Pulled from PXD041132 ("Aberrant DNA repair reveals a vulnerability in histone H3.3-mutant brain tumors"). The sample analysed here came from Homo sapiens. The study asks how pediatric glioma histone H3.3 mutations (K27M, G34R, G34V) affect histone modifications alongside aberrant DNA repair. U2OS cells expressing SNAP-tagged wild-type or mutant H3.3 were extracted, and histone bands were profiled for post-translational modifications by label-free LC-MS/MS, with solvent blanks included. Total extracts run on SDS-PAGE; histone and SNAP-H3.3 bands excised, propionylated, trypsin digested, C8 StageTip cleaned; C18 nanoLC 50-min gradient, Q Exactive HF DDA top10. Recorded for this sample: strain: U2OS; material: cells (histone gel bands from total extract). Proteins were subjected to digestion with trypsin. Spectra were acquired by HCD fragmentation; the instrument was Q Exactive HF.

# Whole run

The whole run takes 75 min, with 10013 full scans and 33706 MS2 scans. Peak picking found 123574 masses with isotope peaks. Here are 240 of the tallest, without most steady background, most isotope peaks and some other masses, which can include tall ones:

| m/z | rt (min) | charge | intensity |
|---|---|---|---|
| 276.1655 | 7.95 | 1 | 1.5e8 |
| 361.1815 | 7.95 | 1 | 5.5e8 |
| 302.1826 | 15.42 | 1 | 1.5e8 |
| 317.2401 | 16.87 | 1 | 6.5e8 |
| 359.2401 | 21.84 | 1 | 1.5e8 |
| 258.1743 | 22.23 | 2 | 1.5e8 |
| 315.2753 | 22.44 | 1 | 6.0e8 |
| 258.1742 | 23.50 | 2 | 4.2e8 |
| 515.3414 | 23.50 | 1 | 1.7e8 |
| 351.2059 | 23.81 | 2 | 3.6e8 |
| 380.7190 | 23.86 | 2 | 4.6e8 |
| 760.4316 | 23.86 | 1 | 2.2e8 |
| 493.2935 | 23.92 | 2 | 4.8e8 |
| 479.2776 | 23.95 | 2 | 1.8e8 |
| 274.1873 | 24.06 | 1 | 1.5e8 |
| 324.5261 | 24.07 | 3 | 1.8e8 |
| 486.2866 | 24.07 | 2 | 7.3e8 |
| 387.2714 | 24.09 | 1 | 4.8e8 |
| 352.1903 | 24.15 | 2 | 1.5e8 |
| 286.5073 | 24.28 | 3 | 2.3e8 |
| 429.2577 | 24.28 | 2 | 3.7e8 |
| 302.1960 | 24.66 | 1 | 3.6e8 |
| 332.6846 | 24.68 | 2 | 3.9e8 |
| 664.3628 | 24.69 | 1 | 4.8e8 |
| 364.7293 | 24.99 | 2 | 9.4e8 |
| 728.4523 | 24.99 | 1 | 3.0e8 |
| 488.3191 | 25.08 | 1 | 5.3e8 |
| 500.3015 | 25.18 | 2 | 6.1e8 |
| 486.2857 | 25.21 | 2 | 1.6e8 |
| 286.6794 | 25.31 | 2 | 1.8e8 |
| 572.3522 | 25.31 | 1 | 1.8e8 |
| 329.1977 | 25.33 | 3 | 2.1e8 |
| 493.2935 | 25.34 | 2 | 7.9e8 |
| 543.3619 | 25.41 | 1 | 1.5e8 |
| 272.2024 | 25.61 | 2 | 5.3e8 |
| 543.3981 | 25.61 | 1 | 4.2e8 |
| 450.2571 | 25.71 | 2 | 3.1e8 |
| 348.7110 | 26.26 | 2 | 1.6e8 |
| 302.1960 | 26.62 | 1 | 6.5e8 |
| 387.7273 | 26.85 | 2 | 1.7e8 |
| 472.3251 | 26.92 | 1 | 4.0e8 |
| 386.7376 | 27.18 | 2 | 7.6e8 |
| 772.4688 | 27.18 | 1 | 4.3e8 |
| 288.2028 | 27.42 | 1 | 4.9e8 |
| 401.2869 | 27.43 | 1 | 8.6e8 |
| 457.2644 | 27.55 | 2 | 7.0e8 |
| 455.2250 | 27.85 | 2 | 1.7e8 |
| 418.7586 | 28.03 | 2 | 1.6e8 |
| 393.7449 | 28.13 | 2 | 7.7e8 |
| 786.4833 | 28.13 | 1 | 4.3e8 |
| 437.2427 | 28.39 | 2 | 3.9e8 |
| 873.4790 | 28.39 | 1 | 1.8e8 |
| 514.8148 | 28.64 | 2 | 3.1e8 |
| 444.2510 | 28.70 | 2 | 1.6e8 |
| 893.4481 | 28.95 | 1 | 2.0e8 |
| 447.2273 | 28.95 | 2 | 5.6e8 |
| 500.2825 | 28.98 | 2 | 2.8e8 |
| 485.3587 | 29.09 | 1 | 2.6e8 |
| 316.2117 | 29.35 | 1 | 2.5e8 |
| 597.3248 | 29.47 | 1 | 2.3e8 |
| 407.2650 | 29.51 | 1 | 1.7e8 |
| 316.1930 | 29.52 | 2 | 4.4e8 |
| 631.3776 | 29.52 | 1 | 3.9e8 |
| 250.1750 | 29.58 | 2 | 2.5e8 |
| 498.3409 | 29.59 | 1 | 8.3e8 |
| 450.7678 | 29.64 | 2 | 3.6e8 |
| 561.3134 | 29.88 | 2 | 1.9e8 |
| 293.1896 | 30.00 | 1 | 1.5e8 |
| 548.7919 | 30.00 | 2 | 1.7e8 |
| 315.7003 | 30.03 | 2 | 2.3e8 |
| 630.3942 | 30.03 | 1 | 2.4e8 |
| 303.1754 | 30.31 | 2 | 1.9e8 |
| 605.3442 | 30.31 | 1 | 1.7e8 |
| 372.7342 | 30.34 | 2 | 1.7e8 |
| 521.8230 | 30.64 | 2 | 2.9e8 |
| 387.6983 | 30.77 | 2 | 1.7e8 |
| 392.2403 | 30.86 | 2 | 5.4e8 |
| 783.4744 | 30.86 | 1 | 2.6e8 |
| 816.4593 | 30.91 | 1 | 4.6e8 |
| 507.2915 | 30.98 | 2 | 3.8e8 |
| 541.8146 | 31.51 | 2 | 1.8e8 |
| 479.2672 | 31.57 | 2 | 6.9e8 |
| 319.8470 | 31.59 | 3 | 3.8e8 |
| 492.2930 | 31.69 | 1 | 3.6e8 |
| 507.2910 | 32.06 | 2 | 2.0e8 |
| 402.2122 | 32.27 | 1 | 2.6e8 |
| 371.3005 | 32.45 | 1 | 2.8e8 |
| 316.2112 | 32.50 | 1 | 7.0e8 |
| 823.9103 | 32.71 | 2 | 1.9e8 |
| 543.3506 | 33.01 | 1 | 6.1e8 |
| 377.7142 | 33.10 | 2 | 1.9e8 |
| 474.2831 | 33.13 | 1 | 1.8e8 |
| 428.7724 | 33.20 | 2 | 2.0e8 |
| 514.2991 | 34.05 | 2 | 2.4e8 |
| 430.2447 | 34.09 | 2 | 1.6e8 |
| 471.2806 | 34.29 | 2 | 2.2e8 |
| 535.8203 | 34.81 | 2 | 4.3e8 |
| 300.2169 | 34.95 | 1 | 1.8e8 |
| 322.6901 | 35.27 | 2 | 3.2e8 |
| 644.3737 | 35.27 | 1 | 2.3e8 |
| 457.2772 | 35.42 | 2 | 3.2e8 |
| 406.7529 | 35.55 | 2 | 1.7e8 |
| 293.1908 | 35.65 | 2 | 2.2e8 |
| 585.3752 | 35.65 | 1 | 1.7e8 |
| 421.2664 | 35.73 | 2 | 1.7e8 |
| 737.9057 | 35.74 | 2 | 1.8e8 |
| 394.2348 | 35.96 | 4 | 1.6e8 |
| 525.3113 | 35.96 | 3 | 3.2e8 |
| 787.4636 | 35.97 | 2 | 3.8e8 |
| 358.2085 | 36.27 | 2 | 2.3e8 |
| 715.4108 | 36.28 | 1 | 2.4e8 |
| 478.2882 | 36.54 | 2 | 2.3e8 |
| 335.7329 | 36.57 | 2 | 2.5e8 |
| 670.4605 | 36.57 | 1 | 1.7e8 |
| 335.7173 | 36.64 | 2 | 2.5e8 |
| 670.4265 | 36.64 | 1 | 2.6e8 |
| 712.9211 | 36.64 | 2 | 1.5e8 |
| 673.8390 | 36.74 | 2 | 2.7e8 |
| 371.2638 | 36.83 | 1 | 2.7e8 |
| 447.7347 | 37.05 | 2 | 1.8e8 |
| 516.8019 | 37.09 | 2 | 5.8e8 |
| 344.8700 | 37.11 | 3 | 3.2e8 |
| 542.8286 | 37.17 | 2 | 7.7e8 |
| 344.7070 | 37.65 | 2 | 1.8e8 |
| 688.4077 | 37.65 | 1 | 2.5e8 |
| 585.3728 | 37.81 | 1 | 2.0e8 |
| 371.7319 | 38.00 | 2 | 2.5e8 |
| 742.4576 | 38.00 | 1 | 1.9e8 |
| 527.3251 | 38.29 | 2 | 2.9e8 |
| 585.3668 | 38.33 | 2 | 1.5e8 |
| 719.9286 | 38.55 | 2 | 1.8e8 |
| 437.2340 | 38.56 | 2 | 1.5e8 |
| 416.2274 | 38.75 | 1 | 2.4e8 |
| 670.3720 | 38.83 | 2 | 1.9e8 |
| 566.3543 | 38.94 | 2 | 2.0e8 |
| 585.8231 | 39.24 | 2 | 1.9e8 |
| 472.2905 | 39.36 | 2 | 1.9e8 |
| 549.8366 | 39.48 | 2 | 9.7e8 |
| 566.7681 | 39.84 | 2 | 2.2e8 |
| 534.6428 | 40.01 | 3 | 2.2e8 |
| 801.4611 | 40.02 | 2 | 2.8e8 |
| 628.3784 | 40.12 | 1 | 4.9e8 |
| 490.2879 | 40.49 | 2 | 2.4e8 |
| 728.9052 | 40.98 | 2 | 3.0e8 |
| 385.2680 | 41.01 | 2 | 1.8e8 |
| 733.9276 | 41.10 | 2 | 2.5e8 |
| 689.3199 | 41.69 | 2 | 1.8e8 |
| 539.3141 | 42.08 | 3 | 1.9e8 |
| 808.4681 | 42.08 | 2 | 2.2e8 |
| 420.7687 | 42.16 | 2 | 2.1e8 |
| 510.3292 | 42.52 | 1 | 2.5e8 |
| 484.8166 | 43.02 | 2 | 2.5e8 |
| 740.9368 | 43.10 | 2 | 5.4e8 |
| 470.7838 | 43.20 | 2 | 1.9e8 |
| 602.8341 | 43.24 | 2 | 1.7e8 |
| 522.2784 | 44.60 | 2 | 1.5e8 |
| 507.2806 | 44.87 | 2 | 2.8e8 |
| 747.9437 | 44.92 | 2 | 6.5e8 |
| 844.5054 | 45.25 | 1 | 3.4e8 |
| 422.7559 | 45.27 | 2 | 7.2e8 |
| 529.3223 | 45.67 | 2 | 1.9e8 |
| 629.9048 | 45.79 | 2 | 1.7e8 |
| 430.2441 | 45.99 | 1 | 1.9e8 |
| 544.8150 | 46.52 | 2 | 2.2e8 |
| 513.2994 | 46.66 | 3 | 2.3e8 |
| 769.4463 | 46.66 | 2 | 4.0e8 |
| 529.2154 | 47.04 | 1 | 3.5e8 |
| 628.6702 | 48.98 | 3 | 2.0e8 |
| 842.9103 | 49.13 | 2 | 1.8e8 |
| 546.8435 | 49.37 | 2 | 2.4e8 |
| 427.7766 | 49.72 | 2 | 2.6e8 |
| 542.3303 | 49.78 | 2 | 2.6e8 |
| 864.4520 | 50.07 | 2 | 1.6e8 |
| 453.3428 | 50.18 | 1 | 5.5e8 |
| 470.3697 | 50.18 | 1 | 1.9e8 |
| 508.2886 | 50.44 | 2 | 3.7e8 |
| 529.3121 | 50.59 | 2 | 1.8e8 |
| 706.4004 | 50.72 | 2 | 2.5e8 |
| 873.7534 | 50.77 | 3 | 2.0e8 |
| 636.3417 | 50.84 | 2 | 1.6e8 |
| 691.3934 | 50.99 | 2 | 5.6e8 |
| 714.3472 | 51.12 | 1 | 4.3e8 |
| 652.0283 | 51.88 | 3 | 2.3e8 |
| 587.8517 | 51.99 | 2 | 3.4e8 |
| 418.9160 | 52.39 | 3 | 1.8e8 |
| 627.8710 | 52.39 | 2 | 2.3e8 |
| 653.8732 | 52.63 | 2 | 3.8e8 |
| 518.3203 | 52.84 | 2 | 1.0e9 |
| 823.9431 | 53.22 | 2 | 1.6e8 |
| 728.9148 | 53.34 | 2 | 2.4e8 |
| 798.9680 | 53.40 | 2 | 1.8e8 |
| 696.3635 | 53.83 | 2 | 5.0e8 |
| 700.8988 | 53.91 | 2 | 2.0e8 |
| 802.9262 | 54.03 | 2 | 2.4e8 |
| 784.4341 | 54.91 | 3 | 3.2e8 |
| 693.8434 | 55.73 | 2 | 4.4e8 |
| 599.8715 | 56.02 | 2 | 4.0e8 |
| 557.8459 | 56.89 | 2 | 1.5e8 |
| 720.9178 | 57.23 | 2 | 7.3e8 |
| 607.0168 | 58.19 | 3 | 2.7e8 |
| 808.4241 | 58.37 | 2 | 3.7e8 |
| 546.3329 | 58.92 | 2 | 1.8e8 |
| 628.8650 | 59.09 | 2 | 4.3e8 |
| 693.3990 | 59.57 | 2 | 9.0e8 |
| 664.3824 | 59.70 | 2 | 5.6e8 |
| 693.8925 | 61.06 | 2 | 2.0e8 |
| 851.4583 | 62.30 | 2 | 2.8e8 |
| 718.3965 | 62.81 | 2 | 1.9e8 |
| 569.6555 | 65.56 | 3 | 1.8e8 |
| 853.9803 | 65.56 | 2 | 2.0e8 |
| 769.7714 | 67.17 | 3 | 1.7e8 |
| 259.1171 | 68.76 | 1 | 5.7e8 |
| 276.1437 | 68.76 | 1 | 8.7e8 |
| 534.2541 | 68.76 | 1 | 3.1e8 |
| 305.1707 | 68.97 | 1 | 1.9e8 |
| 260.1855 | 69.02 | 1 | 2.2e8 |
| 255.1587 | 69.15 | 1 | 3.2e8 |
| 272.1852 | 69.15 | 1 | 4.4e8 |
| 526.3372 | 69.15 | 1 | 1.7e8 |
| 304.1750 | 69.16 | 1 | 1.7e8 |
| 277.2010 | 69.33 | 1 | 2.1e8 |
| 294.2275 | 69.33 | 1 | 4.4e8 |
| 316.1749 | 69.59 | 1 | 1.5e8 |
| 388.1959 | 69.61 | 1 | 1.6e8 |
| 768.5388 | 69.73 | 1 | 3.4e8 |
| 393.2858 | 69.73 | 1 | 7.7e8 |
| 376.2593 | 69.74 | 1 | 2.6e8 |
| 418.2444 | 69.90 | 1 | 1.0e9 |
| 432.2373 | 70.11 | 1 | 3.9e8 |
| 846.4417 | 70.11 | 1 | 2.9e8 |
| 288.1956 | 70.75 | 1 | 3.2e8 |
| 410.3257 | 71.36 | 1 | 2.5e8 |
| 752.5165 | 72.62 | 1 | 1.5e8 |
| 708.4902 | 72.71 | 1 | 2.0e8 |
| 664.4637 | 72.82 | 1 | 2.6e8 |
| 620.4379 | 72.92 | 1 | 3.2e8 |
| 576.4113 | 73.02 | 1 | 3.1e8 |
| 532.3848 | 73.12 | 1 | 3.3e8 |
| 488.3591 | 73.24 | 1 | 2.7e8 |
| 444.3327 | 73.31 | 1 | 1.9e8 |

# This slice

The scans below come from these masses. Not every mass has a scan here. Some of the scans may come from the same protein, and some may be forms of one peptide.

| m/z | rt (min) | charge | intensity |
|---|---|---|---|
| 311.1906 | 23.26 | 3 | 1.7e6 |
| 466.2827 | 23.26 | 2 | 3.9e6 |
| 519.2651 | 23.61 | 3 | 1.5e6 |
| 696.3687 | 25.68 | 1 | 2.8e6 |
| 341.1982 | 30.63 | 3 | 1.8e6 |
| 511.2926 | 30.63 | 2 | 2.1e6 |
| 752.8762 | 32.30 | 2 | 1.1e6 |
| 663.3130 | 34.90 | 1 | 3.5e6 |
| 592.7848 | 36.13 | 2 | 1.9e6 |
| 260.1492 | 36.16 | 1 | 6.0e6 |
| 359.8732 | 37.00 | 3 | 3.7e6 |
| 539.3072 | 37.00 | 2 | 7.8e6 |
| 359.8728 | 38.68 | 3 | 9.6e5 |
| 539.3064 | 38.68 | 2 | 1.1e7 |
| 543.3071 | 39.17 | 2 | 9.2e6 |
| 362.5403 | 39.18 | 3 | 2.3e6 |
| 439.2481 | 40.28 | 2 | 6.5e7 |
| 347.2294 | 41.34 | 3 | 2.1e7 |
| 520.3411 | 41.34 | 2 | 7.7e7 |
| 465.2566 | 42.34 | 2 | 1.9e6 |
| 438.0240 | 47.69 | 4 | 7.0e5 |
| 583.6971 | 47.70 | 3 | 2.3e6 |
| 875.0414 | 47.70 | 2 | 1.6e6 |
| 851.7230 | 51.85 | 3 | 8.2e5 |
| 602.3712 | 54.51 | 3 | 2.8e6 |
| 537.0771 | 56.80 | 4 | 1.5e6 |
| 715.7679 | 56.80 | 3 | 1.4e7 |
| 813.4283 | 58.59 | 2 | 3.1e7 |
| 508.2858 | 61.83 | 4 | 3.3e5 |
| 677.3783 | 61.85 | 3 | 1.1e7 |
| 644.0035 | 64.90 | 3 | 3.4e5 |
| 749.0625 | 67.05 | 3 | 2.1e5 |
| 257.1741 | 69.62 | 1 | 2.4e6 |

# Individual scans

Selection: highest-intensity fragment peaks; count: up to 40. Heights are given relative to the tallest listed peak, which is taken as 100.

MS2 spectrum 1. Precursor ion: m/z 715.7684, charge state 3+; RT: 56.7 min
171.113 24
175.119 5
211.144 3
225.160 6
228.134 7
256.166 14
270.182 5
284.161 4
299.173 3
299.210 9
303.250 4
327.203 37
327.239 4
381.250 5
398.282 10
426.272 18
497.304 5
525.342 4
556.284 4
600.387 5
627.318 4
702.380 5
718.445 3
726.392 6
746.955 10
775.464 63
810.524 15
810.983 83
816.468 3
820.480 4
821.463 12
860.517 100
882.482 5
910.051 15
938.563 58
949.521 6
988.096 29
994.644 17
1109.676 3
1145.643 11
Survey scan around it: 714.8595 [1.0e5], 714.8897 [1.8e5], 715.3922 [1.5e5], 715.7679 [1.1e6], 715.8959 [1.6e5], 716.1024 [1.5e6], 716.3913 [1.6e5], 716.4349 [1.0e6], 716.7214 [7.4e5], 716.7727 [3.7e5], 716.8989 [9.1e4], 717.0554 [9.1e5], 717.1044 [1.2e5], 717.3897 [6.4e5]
Match: AVVGVVAGGGRIDK(prop)PILK(prop)AGR, fairly confident, 90%
From: Large ribosomal subunit protein uL2 (RPL8, P62917)
Annotated peaks:
b2+: 171.11
y1+: 175.12
internal PI: 211.14
internal VAG: 228.13
internal K(prop)A: 256.17
b3+: 270.18
a4+: 299.21
b4+: 327.20
b5+: 426.27
b6+: 525.34
y5+: 600.39
y12++: 718.45
y13++: 746.96
y14++: 775.46
y7+: 810.52
y15++: 810.98
y16++: 860.52
y17++: 910.05
y18++: 938.56
y19++: 988.10
y8+: 994.64
y9+: 1109.68

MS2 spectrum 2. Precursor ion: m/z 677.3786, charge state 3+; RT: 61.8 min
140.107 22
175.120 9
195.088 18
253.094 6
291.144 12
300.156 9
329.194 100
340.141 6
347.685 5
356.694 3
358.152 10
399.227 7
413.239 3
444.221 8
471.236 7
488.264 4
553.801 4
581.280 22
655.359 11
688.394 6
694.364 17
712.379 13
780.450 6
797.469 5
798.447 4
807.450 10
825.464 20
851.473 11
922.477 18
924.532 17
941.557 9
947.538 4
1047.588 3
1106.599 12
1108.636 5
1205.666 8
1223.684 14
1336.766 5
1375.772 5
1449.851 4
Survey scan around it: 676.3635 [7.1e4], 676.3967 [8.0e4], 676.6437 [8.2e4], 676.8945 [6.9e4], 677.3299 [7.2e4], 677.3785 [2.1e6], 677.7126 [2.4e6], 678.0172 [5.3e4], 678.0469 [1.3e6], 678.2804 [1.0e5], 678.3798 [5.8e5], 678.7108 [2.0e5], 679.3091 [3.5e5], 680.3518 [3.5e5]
Match: HGYIK(prop)GIVK(prop)DIIHDPGR, fairly confident, 90%
From: Large ribosomal subunit protein uL2 (RPL8, P62917)
Annotated peaks:
y1+: 175.12
b2+: 195.09
internal HD: 253.09
y5++: 291.14
internal K(prop)D: 300.16
y3+: 329.19
b3-H2O+: 340.14
y6++: 347.69
b6++: 356.69
b3+: 358.15
internal VK(prop)D: 399.23
b7++: 413.24
y4+: 444.22
b4+: 471.24
y9++: 553.80
y5+: 581.28
b5+: 655.36
y12++: 688.39
y6+: 694.36
b6+: 712.38
y13++: 780.45
a7+: 797.47
y7+: 807.45
b7+: 825.46
b14++: 851.47
y8+: 922.48
b8+: 924.53
y9+: 1106.60
y10+: 1205.67
b10+: 1223.68
b11+: 1336.77
y12+: 1375.77
b12+: 1449.85

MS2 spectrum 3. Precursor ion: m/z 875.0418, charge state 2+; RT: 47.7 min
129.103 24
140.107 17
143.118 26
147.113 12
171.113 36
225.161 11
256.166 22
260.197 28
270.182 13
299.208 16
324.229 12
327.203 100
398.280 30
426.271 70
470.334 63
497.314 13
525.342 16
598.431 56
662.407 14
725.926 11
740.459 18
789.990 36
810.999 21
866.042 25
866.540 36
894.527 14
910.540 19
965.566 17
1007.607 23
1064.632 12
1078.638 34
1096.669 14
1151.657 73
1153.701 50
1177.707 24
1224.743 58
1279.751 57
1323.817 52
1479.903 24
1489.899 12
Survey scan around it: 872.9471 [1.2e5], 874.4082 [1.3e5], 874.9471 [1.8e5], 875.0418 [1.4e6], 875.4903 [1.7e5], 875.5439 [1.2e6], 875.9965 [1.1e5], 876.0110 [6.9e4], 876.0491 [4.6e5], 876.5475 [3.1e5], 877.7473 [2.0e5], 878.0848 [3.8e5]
Against scan 1, this peptide measures about 396.21 Da lighter. Recurring here: scan 1's b2+, b3+, b4+, b5+ and b6+. Shifted by that mass, divided by the ion's charge: scan 1's y8+ to 598.43 (y5+ here), y16++ to 662.41 (y13++ here), y18++ to 740.46 (y15++ here), y19++ to 789.99 (y16++ here).
Match: AVVGVVAGGGRIDKPILK, confident, 99%
From: Large ribosomal subunit protein uL2 (RPL8, P62917)
Annotated peaks:
y1-H2O+: 129.10
a2+: 143.12
y1+: 147.11
b2+: 171.11
internal VVG: 256.17
y2+: 260.20
b3+: 270.18
a4+: 299.21
internal PIL: 324.23
b4+: 327.20
a5+: 398.28
b5+: 426.27
y4+: 470.33
b6+: 525.34
y5+: 598.43
y13++: 662.41
y15++: 740.46
y16++: 789.99
parent-H2O++: 866.04
parent-H2O++ isotope: 866.54
b13+: 1151.66
y11+: 1153.70
y12+: 1224.74
b14+: 1279.75
y13+: 1323.82
y15+: 1479.90
b16+: 1489.90

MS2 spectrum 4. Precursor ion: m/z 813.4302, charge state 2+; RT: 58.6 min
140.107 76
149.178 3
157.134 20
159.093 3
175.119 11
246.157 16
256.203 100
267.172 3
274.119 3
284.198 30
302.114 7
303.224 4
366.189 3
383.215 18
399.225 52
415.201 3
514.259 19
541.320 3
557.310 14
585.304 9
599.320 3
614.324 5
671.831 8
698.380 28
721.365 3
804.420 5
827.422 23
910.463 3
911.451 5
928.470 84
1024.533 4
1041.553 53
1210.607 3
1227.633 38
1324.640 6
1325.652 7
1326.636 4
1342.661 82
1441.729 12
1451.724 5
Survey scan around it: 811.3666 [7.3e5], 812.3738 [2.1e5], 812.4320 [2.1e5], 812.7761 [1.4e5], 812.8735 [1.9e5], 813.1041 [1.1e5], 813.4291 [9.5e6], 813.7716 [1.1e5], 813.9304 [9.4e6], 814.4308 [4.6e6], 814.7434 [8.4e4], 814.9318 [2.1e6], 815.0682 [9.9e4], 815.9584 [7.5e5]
Match: K(prop)VDWLTEK(prop)MHAR, leaning, 75% / (prop)-KVDWLTEK(prop)MHAR, doubtful, 10%
From: Eukaryotic initiation factor 4A-I (EIF4A1, P60842) (or a close relative)
Annotated peaks, assuming the first:
a1+: 157.13
W immonium: 159.09
y1+: 175.12
y2+: 246.16
a2+: 256.20
b2-NH3+: 267.17
internal DW-CO: 274.12
b2+: 284.20
internal DW: 302.11
y3-NH3+: 366.19
y3+: 383.22
b3+: 399.23
internal DWL: 415.20
y4+: 514.26
a4+: 557.31
b4+: 585.30
y9++: 614.32
y10++: 671.83
y11++: 721.37
parent-H2O++: 804.42
y6+: 827.42
b7-H2O+: 910.46
b7-NH3+: 911.45
y8-NH3+: 1024.53
y8+: 1041.55
y9-NH3+: 1210.61
y9+: 1227.63
y10-H2O+: 1324.64
y10-H2O+ isotope: 1325.65
y10+: 1342.66
y11+: 1441.73

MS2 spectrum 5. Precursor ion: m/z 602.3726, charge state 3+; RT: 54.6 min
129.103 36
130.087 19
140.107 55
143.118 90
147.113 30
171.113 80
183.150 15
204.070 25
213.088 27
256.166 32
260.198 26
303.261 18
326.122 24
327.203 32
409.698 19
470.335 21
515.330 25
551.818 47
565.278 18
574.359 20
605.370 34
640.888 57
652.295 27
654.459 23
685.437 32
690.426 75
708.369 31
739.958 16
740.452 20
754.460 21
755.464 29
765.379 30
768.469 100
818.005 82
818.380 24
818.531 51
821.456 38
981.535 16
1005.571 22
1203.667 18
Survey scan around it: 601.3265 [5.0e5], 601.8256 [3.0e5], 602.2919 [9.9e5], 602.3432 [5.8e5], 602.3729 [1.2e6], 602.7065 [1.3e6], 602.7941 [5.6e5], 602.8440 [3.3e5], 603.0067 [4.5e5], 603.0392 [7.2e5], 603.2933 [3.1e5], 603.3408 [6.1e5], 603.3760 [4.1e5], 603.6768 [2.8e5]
Relative to scan 3, this peptide measures about 56.03 Da heavier. Recurring here: that scan's b2+, b4+, y1+, y2+ and y4+. Shifted by that mass, divided by the ion's charge: that scan's y5+ to 654.46, y13++ to 690.43, y15++ to 768.47, y16++ to 818.01.
Match: AVVGVVAGGGRIDK(prop)PILK, fairly confident, 90%
From: Large ribosomal subunit protein uL2 (RPL8, P62917)
Annotated peaks:
y1-H2O+: 129.10
y1-NH3+: 130.09
a2+: 143.12
y1+: 147.11
b2+: 171.11
internal VVG: 256.17
y2+: 260.20
b4+: 327.20
y4+: 470.34
y11++: 605.37
y12++: 640.89
y5+: 654.46
y13++: 690.43
y14++: 739.96
y15++: 768.47
y16++: 818.01

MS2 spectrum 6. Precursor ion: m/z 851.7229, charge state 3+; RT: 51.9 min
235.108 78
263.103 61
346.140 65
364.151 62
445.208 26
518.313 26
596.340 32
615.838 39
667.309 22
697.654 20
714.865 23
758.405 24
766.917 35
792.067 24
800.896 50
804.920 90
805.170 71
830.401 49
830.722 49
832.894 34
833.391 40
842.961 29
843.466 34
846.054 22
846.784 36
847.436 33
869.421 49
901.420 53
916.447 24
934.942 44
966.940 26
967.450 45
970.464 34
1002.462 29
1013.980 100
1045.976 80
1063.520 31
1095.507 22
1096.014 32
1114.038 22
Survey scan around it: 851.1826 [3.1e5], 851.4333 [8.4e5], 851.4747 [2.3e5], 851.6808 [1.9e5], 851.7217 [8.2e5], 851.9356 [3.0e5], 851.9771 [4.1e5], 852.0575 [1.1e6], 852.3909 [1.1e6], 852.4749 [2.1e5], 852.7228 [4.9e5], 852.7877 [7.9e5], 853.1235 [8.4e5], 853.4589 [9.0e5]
Match: DFTVSAMHGDM(ox)DQK(prop)ERDVIMR, tentative, 40%
From: Eukaryotic initiation factor 4A-I (EIF4A1, P60842), if the peptide is right
Annotated peaks:
a2+: 235.11
b2+: 263.10
b3-H2O+: 346.14
b3+: 364.15
b4-H2O+: 445.21
y4+: 518.31
y9++: 615.84
y13-CH4SO++: 800.90
y13++: 832.89
y13++ isotope: 833.39
parent-NH3+++: 846.05
y14-CH4SO++: 869.42
y14++: 901.42
y15-CH4SO++: 934.94
y15++: 966.94
y15++ isotope: 967.45
y16-CH4SO++: 970.46
y16++: 1002.46
y17-CH4SO++: 1013.98
y17++: 1045.98
y18++: 1095.51
y18++ isotope: 1096.01

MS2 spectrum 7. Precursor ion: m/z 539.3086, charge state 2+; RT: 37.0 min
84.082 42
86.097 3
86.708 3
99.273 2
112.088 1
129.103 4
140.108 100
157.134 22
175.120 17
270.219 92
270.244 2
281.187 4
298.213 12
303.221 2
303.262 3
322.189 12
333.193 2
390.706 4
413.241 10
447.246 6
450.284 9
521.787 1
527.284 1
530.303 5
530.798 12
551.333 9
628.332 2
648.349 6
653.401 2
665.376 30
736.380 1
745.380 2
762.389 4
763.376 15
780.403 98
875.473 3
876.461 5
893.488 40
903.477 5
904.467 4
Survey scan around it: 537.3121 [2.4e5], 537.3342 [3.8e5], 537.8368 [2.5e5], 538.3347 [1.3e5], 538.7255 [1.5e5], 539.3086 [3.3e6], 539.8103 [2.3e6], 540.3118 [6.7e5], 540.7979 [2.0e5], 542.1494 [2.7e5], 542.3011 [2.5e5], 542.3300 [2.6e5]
Match: K(prop)LDNTKFR, leaning, 75% / (prop)-KLDNTKFR, doubtful, 10%
From: Serine/arginine-rich splicing factor 1 (SRSF1, Q07955)
Annotated peaks, assuming the first:
K-NH3 immonium: 84.08
L/I immonium: 86.10
R-NH3 immonium: 112.09
a1+: 157.13
y1+: 175.12
a2+: 270.22
b2-NH3+: 281.19
b2+: 298.21
y2+: 322.19
y5++: 333.19
y6++: 390.71
b3+: 413.24
y7++: 447.25
y3+: 450.28
b4+: 527.28
parent-H2O++: 530.30
parent-NH3++: 530.80
y4+: 551.33
b5+: 628.33
y5-NH3+: 648.35
y5+: 665.38
y6-H2O+: 762.39
y6-NH3+: 763.38
y6+: 780.40
y7-H2O+: 875.47
y7-NH3+: 876.46
y7+: 893.49

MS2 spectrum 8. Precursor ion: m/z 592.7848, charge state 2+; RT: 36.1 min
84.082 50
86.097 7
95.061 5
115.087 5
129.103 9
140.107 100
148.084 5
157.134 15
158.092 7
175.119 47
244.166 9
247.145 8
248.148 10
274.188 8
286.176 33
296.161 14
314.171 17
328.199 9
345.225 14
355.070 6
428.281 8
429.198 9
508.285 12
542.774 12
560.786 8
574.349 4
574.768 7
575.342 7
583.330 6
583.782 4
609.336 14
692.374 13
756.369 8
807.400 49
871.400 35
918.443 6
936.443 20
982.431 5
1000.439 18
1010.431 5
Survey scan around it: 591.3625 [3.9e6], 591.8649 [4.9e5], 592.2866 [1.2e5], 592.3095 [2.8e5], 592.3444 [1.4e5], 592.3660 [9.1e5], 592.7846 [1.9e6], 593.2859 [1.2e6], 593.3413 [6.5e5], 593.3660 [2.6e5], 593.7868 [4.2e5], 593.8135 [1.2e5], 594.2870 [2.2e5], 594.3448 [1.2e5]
Match: (prop)-KEDM(ox)TYAVR, tentative, 50% / K(prop)EDM(ox)TYAVR, tentative, 40%
From: Serine/arginine-rich splicing factor 1 (SRSF1, Q07955)
Annotated peaks, assuming the first:
K-NH3 immonium: 84.08
a1+: 157.13
y1-NH3+: 158.09
y1+: 175.12
y2+: 274.19
a2+: 286.18
b2-H2O+: 296.16
b2+: 314.17
y3-NH3+: 328.20
y3+: 345.23
b3+: 429.20
y4+: 508.29
parent-CH4SO++: 560.79
parent-H2O++: 583.78
y5+: 609.34
y6-CH4SO+: 692.37
y6+: 756.37
y7-CH4SO+: 807.40
y7+: 871.40
y8-CH4SO+: 936.44
y8-H2O+: 982.43
y8+: 1000.44

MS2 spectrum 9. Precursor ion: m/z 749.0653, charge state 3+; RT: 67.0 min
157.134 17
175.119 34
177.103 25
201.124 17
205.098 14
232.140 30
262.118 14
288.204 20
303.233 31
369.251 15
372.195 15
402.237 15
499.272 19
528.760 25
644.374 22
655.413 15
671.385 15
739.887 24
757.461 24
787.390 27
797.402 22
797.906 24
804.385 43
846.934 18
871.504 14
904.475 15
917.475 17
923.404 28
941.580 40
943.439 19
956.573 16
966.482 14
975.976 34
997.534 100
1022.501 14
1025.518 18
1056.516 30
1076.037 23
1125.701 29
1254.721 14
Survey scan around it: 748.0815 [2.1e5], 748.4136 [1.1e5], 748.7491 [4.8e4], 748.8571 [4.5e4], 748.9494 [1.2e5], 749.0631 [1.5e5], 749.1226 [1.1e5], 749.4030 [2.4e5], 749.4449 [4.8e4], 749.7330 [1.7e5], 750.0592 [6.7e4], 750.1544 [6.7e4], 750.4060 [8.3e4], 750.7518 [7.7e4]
Match: MK(prop)DSYIEVLLPLGSEPELR, doubtful, 35%
From: Acyl-coenzyme A thioesterase 9, mitochondrial (ACOT9, Q9Y305), if the peptide is right
Annotated peaks:
y1+: 175.12
y2+: 288.20
y9++: 499.27
y7+: 787.39
y9+: 997.53
b8+: 1022.50

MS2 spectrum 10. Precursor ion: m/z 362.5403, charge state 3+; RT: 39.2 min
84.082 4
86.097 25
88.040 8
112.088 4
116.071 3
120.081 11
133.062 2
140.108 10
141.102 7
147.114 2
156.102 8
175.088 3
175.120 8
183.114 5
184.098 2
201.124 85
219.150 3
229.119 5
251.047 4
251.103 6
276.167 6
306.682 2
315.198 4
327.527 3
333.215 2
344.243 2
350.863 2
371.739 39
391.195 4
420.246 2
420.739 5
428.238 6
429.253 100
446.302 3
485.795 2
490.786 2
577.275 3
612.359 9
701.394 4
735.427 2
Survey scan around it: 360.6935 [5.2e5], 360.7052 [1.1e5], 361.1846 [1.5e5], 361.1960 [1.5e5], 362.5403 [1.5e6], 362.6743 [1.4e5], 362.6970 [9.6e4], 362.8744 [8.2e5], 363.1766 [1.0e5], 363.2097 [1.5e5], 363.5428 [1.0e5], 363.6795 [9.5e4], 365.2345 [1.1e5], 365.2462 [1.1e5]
Match: DIDLK(prop)NRR, fairly confident, 90%
From: Serine/arginine-rich splicing factor 1 (SRSF1, Q07955)
Annotated peaks:
L/I immonium: 86.10
a1+: 88.04
R-NH3 immonium: 112.09
y1+: 175.12
a2+: 201.12
b2+: 229.12
y4-NH3++: 306.68
y4++: 315.20
y5++: 371.74
y6-H2O++: 420.25
y6-NH3++: 420.74
y3-NH3+: 428.24
y6++: 429.25
y7++: 485.80
y4-NH3+: 612.36

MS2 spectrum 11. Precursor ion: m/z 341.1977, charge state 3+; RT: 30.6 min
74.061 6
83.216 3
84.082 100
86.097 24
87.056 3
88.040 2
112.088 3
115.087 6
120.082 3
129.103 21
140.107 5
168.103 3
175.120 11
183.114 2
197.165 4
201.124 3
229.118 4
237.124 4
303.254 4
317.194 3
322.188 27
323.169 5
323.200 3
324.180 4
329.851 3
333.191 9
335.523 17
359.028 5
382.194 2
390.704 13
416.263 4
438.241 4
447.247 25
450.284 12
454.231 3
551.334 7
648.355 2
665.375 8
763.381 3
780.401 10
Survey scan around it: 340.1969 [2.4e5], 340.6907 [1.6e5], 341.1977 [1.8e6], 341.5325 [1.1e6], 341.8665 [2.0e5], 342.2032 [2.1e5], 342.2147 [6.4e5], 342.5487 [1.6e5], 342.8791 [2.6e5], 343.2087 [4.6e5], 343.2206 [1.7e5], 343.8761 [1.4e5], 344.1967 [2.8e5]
Match: KLDNTKFR, confident, 99%
From: Serine/arginine-rich splicing factor 1 (SRSF1, Q07955)
Annotated peaks:
T immonium: 74.06
K-NH3 immonium: 84.08
L/I immonium: 86.10
N immonium: 87.06
D immonium: 88.04
R-NH3 immonium: 112.09
F immonium: 120.08
y1+: 175.12
internal LD-CO: 201.12
internal LD: 229.12
y2+: 322.19
y5++: 333.19
parent-NH3+++: 335.52
y6-NH3++: 382.19
y6++: 390.70
y7-H2O++: 438.24
y7++: 447.25
y3+: 450.28
b4-NH3+: 454.23
y4+: 551.33
y5+: 665.38
y6-NH3+: 763.38
y6+: 780.40

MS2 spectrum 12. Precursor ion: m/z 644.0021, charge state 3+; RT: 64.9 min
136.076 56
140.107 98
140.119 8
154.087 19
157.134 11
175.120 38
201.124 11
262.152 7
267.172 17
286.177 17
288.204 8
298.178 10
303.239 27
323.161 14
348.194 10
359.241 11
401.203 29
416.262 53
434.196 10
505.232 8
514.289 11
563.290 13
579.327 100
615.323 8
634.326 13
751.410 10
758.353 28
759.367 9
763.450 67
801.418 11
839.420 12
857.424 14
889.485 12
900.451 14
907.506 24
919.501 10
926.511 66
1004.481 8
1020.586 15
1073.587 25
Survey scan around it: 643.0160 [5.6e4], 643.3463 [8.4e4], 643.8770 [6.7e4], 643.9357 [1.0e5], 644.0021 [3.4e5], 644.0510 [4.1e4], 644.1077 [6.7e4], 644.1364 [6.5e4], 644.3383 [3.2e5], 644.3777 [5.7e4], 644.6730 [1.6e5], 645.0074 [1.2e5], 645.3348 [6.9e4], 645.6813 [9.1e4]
Match: TK(prop)DIEDVFYK(prop)YGAIR, fairly confident, 90%
From: Serine/arginine-rich splicing factor 1 (SRSF1, Q07955)
Annotated peaks:
Y immonium: 136.08
y1+: 175.12
b2+: 286.18
y2+: 288.20
internal YK(prop): 348.19
y3+: 359.24
b3+: 401.20
y4+: 416.26
b4+: 514.29
y5+: 579.33
b6+: 758.35
y6+: 763.45
b7-H2O+: 839.42
b7+: 857.42
y7+: 926.51
b8+: 1004.48
y8+: 1073.59

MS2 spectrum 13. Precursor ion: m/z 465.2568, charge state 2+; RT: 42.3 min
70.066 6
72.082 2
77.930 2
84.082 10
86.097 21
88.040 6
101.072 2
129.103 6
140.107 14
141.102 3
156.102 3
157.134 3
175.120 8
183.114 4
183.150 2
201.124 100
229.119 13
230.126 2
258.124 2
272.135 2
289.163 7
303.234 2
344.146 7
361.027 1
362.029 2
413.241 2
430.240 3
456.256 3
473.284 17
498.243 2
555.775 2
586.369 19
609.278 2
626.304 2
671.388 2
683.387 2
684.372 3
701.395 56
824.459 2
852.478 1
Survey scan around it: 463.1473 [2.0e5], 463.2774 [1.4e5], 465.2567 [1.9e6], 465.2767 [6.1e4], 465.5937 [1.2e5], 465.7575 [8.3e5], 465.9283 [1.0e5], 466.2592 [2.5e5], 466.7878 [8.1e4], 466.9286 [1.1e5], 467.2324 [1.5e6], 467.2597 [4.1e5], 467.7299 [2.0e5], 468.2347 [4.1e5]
Match: DIDLK(prop)NR, fairly confident, 90%
From: Serine/arginine-rich splicing factor 1 (SRSF1, Q07955)
Annotated peaks:
L/I immonium: 86.10
a1+: 88.04
y1+: 175.12
a2+: 201.12
b2+: 229.12
y2-NH3+: 272.14
y2+: 289.16
b3+: 344.15
internal DLK(prop): 413.24
parent-H2O++: 456.26
y3+: 473.28
y4+: 586.37
y5-H2O+: 683.39
y5-NH3+: 684.37
y5+: 701.40

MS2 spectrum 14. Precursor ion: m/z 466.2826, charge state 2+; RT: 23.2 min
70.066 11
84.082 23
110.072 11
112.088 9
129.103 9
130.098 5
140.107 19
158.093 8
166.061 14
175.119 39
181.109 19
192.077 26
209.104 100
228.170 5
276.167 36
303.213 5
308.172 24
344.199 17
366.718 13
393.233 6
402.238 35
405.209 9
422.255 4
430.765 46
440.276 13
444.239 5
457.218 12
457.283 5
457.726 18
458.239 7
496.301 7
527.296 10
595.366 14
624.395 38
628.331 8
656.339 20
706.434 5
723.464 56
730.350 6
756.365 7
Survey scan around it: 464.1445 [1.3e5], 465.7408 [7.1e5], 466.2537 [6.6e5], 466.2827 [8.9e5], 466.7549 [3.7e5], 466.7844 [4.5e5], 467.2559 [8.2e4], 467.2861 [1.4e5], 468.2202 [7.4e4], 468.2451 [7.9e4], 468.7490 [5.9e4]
Match: AHVK(prop)HRK, fairly confident, 90%
From: Large ribosomal subunit protein uL2 (RPL8, P62917)
Annotated peaks:
K-NH3 immonium: 84.08
H immonium: 110.07
R-NH3 immonium: 112.09
y1-H2O+: 129.10
a2+: 181.11
b2+: 209.10
y2+: 303.21
b3+: 308.17
b6++: 393.23
y6-NH3++: 422.26
y6++: 430.77
y3+: 440.28
parent-H2O++: 457.28
y4+: 624.40
y5-NH3+: 706.43
y5+: 723.46

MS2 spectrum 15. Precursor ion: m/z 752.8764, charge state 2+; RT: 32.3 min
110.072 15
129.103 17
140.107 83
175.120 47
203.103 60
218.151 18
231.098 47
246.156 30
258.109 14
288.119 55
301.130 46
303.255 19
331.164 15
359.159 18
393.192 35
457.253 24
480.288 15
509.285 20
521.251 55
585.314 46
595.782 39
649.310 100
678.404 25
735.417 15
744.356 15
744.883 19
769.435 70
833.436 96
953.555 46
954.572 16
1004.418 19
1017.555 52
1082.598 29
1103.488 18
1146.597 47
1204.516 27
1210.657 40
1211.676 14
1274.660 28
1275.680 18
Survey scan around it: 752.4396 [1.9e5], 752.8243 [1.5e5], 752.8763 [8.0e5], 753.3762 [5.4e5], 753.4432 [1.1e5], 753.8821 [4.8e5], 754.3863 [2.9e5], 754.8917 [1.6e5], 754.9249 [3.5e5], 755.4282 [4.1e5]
Match: TEGAEK(prop)K(prop)QQM(ox)AR, fairly confident, 90%
From: 14-3-3 protein zeta/delta (YWHAZ, P63104)
Annotated peaks:
y1+: 175.12
a2+: 203.10
b2+: 231.10
y2+: 246.16
internal EGA: 258.11
b3+: 288.12
a4+: 331.16
b4+: 359.16
y3+: 393.19
y4-CH4SO+: 457.25
y7++: 509.29
y4+: 521.25
y5-CH4SO+: 585.31
y5+: 649.31
parent-NH3++: 744.36
y6-CH4SO+: 769.44
y6+: 833.44
y7-CH4SO+: 953.56
y7+: 1017.56
y8-CH4SO+: 1082.60
y8+: 1146.60
y10-CH4SO+: 1210.66
y10+: 1274.66

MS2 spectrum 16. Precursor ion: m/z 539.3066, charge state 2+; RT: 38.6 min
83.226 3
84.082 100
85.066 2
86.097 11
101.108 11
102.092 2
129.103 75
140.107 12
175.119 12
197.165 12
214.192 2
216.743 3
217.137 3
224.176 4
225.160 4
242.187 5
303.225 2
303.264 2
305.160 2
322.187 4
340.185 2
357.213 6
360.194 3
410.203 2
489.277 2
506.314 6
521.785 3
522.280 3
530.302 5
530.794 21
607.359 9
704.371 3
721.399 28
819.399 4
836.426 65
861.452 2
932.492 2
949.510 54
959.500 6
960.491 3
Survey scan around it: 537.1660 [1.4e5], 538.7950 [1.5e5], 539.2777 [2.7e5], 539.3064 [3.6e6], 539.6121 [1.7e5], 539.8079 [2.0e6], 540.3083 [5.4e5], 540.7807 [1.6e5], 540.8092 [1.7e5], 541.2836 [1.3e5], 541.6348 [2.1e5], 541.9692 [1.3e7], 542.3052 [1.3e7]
Relative to scan 11, the neutral mass is about 56.03 Da heavier. Shared peaks include that scan's y1+ and y2+. Shifted by that mass: that scan's y3+ to 506.31, y4+ to 607.36, y5+ to 721.40, y6+ to 836.43.
Match: KLDNTK(prop)FR, fairly confident, 90%
From: Serine/arginine-rich splicing factor 1 (SRSF1, Q07955)
Annotated peaks:
K-NH3 immonium: 84.08
L/I immonium: 86.10
a1+: 101.11
y1+: 175.12
a2+: 214.19
b2-H2O+: 224.18
b2-NH3+: 225.16
b2+: 242.19
y2-NH3+: 305.16
y2+: 322.19
b3-NH3+: 340.19
b3+: 357.21
y6-NH3++: 410.20
y3-NH3+: 489.28
y3+: 506.31
parent-H2O++: 530.30
parent-NH3++: 530.79
y4+: 607.36
y5-NH3+: 704.37
y5+: 721.40
y6-NH3+: 819.40
y6+: 836.43
y7-NH3+: 932.49
y7+: 949.51

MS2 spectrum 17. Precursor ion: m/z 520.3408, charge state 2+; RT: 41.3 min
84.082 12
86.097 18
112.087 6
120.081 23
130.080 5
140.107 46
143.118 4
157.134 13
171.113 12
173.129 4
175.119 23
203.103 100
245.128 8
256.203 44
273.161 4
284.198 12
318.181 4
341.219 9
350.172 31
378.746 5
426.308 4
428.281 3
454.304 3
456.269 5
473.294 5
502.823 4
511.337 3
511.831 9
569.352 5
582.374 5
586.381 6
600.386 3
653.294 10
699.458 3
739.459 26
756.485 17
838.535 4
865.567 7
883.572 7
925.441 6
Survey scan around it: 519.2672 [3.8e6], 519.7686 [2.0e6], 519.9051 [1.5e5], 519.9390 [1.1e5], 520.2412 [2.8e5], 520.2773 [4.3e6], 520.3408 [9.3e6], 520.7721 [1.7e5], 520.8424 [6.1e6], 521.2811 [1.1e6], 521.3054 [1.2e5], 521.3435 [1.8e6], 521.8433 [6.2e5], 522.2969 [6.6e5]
Match: K(prop)VGLIAARR, fairly confident, 85%
From: Large ribosomal subunit protein uL2 (RPL8, P62917)
Annotated peaks:
L/I immonium: 86.10
R-NH3 immonium: 112.09
internal GL-CO: 143.12
a1+: 157.13
internal GL: 171.11
y1+: 175.12
a2+: 256.20
b2+: 284.20
b3+: 341.22
y7++: 378.75
a4+: 426.31
y8++: 428.28
b4+: 454.30
y4-NH3+: 456.27
y4+: 473.29
parent-H2O++: 511.34
parent-NH3++: 511.83
y5-NH3+: 569.35
y5+: 586.38
y6+: 699.46
y7-NH3+: 739.46
y7+: 756.49
y8-NH3+: 838.54
b8+: 865.57

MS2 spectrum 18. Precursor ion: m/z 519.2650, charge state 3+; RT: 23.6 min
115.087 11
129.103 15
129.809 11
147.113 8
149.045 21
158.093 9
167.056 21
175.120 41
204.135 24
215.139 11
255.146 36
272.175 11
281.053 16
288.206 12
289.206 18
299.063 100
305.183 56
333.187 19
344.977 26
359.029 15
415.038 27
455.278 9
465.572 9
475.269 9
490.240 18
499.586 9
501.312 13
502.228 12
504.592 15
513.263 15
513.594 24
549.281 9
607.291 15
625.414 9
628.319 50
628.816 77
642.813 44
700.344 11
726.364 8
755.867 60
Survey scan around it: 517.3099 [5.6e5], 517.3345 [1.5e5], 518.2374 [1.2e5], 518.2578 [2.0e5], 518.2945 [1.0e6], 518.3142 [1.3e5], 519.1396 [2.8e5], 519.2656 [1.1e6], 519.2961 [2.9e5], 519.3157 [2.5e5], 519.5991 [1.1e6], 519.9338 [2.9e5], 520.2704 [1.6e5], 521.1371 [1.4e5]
Match: SGRGTGR(me2)GGGGGGGGGAPR, doubtful, 25% / SGR(me2)GTGRGGGGGGGGGAPR, doubtful, 5%
From: Serine/arginine-rich splicing factor 1 (SRSF1, Q07955), if the peptide is right
Annotated peaks, assuming the first:
y1-NH3+: 158.09
y1+: 175.12
y2-NH3+: 255.15
y2+: 272.18
parent-H2O+++: 513.26
parent-NH3+++: 513.59
y14++: 549.28
b16++: 607.29
y8+: 628.32
b17++: 642.81
y18-NH3++: 726.36

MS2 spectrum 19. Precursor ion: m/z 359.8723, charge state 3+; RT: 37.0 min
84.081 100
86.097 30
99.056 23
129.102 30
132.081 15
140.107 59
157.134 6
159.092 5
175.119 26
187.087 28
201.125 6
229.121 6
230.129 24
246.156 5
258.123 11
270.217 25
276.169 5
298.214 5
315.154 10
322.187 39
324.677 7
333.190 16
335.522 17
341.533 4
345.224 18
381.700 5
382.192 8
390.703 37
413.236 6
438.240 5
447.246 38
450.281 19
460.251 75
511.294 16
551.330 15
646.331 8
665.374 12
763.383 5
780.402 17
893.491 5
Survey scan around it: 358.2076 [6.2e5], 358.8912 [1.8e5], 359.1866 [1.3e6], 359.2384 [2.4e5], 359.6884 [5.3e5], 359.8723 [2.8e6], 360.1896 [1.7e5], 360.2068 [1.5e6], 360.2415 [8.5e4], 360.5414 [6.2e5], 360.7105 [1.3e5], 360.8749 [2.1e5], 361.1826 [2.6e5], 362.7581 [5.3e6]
Against scan 11, the neutral mass is about 56.02 Da heavier. Shared peaks include scan 11's y2+, y3+, y4+, y5+, y5++, y6+, y6++ and y7++.
Match: K(prop)LDNTKFR, leaning, 75% / (prop)-KLDNTKFR, doubtful, 15%
From: Serine/arginine-rich splicing factor 1 (SRSF1, Q07955)
Annotated peaks, assuming the first:
K-NH3 immonium: 84.08
L/I immonium: 86.10
a1+: 157.13
y1+: 175.12
a2+: 270.22
y4++: 276.17
b2+: 298.21
y2+: 322.19
y5-NH3++: 324.68
y5++: 333.19
y6-H2O++: 381.70
y6-NH3++: 382.19
y6++: 390.70
b3+: 413.24
y7-H2O++: 438.24
y7++: 447.25
y3+: 450.28
y4+: 551.33
y5+: 665.37
y6+: 780.40
y7+: 893.49

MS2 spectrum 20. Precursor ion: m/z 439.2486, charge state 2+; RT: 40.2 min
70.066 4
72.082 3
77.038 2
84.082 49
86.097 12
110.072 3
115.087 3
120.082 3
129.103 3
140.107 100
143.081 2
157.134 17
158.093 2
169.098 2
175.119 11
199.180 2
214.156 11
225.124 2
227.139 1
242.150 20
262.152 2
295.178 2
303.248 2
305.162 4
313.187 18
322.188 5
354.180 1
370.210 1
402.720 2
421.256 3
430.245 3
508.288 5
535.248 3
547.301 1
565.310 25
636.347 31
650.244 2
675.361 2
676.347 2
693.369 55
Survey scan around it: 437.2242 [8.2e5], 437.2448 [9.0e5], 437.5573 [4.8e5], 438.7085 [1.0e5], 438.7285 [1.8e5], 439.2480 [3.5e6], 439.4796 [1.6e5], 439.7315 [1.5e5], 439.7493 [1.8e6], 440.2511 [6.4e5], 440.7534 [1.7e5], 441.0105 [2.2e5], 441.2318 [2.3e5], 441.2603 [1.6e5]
Match: K(prop)GAGSVFR, leaning, 65% / (prop)-KGAGSVFR, doubtful, 25%
From: Large ribosomal subunit protein uL2 (RPL8, P62917)
Annotated peaks, assuming the first:
V immonium: 72.08
F immonium: 120.08
a1+: 157.13
y1-NH3+: 158.09
y1+: 175.12
a2+: 214.16
b2-NH3+: 225.12
b2+: 242.15
b3-H2O+: 295.18
y2-NH3+: 305.16
b3+: 313.19
y2+: 322.19
b4+: 370.21
y3+: 421.26
parent-H2O++: 430.25
y4+: 508.29
y5-H2O+: 547.30
y5+: 565.31
y6+: 636.35
y7-H2O+: 675.36
y7-NH3+: 676.35
y7+: 693.37

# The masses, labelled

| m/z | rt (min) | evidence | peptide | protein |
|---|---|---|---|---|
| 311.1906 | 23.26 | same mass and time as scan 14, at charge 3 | AHVK(prop)HRK | RPL8 |
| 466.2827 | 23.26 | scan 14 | AHVK(prop)HRK | RPL8 |
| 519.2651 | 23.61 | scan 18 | SGRGTGR(me2)GGGGGGGGGAPR (only a guess) | SRSF1, if the peptide is right |
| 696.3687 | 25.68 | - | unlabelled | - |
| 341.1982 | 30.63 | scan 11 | KLDNTKFR | SRSF1 |
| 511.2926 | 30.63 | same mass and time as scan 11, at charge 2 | KLDNTKFR | SRSF1 |
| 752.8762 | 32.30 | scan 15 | TEGAEK(prop)K(prop)QQM(ox)AR | YWHAZ |
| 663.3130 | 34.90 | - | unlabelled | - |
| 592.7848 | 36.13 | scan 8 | (prop)-KEDM(ox)TYAVR (site uncertain) | SRSF1 |
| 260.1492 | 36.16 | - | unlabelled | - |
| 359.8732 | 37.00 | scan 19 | K(prop)LDNTKFR (site uncertain) | SRSF1 |
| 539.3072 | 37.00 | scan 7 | K(prop)LDNTKFR (site uncertain) | SRSF1 |
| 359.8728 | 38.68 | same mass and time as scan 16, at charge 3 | KLDNTK(prop)FR | SRSF1 |
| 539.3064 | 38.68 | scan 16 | KLDNTK(prop)FR | SRSF1 |
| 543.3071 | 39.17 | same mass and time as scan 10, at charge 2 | DIDLK(prop)NRR | SRSF1 |
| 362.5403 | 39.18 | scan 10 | DIDLK(prop)NRR | SRSF1 |
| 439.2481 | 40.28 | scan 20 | K(prop)GAGSVFR (site uncertain) | RPL8 |
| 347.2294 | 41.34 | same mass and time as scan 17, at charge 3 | K(prop)VGLIAARR | RPL8 |
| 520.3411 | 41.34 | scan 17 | K(prop)VGLIAARR | RPL8 |
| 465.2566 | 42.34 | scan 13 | DIDLK(prop)NR | SRSF1 |
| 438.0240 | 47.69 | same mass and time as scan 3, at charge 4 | AVVGVVAGGGRIDKPILK | RPL8 |
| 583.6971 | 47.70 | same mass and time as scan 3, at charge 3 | AVVGVVAGGGRIDKPILK | RPL8 |
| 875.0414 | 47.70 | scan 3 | AVVGVVAGGGRIDKPILK | RPL8 |
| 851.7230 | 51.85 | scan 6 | DFTVSAMHGDM(ox)DQK(prop)ERDVIMR (only a guess) | EIF4A1, if the peptide is right |
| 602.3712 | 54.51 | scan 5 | AVVGVVAGGGRIDK(prop)PILK | RPL8 |
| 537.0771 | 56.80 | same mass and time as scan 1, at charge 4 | AVVGVVAGGGRIDK(prop)PILK(prop)AGR | RPL8 |
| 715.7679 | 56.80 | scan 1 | AVVGVVAGGGRIDK(prop)PILK(prop)AGR | RPL8 |
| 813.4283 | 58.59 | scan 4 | K(prop)VDWLTEK(prop)MHAR (site uncertain) | EIF4A1 (or a close relative) |
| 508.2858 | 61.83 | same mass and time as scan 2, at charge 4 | HGYIK(prop)GIVK(prop)DIIHDPGR | RPL8 |
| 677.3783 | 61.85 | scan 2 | HGYIK(prop)GIVK(prop)DIIHDPGR | RPL8 |
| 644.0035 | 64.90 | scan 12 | TK(prop)DIEDVFYK(prop)YGAIR | SRSF1 |
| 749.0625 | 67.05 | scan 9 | MK(prop)DSYIEVLLPLGSEPELR (only a guess) | ACOT9, if the peptide is right |
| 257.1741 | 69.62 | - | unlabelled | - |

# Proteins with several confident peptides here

- Scans 1, 2, 3, 5, 14, 17 and 20: 6 peptides of Large ribosomal subunit protein uL2 (RPL8, P62917). These scans cover residues 10-24, 38-54, 164-184 and 234-242 of its 257 residues.
- Scans 7, 8, 10, 11, 12, 13, 16 and 19: 5 peptides of Serine/arginine-rich splicing factor 1 (SRSF1, Q07955). These scans cover residues 29-51 and 165-181 of its 248 residues. Scan 18 may belong here too.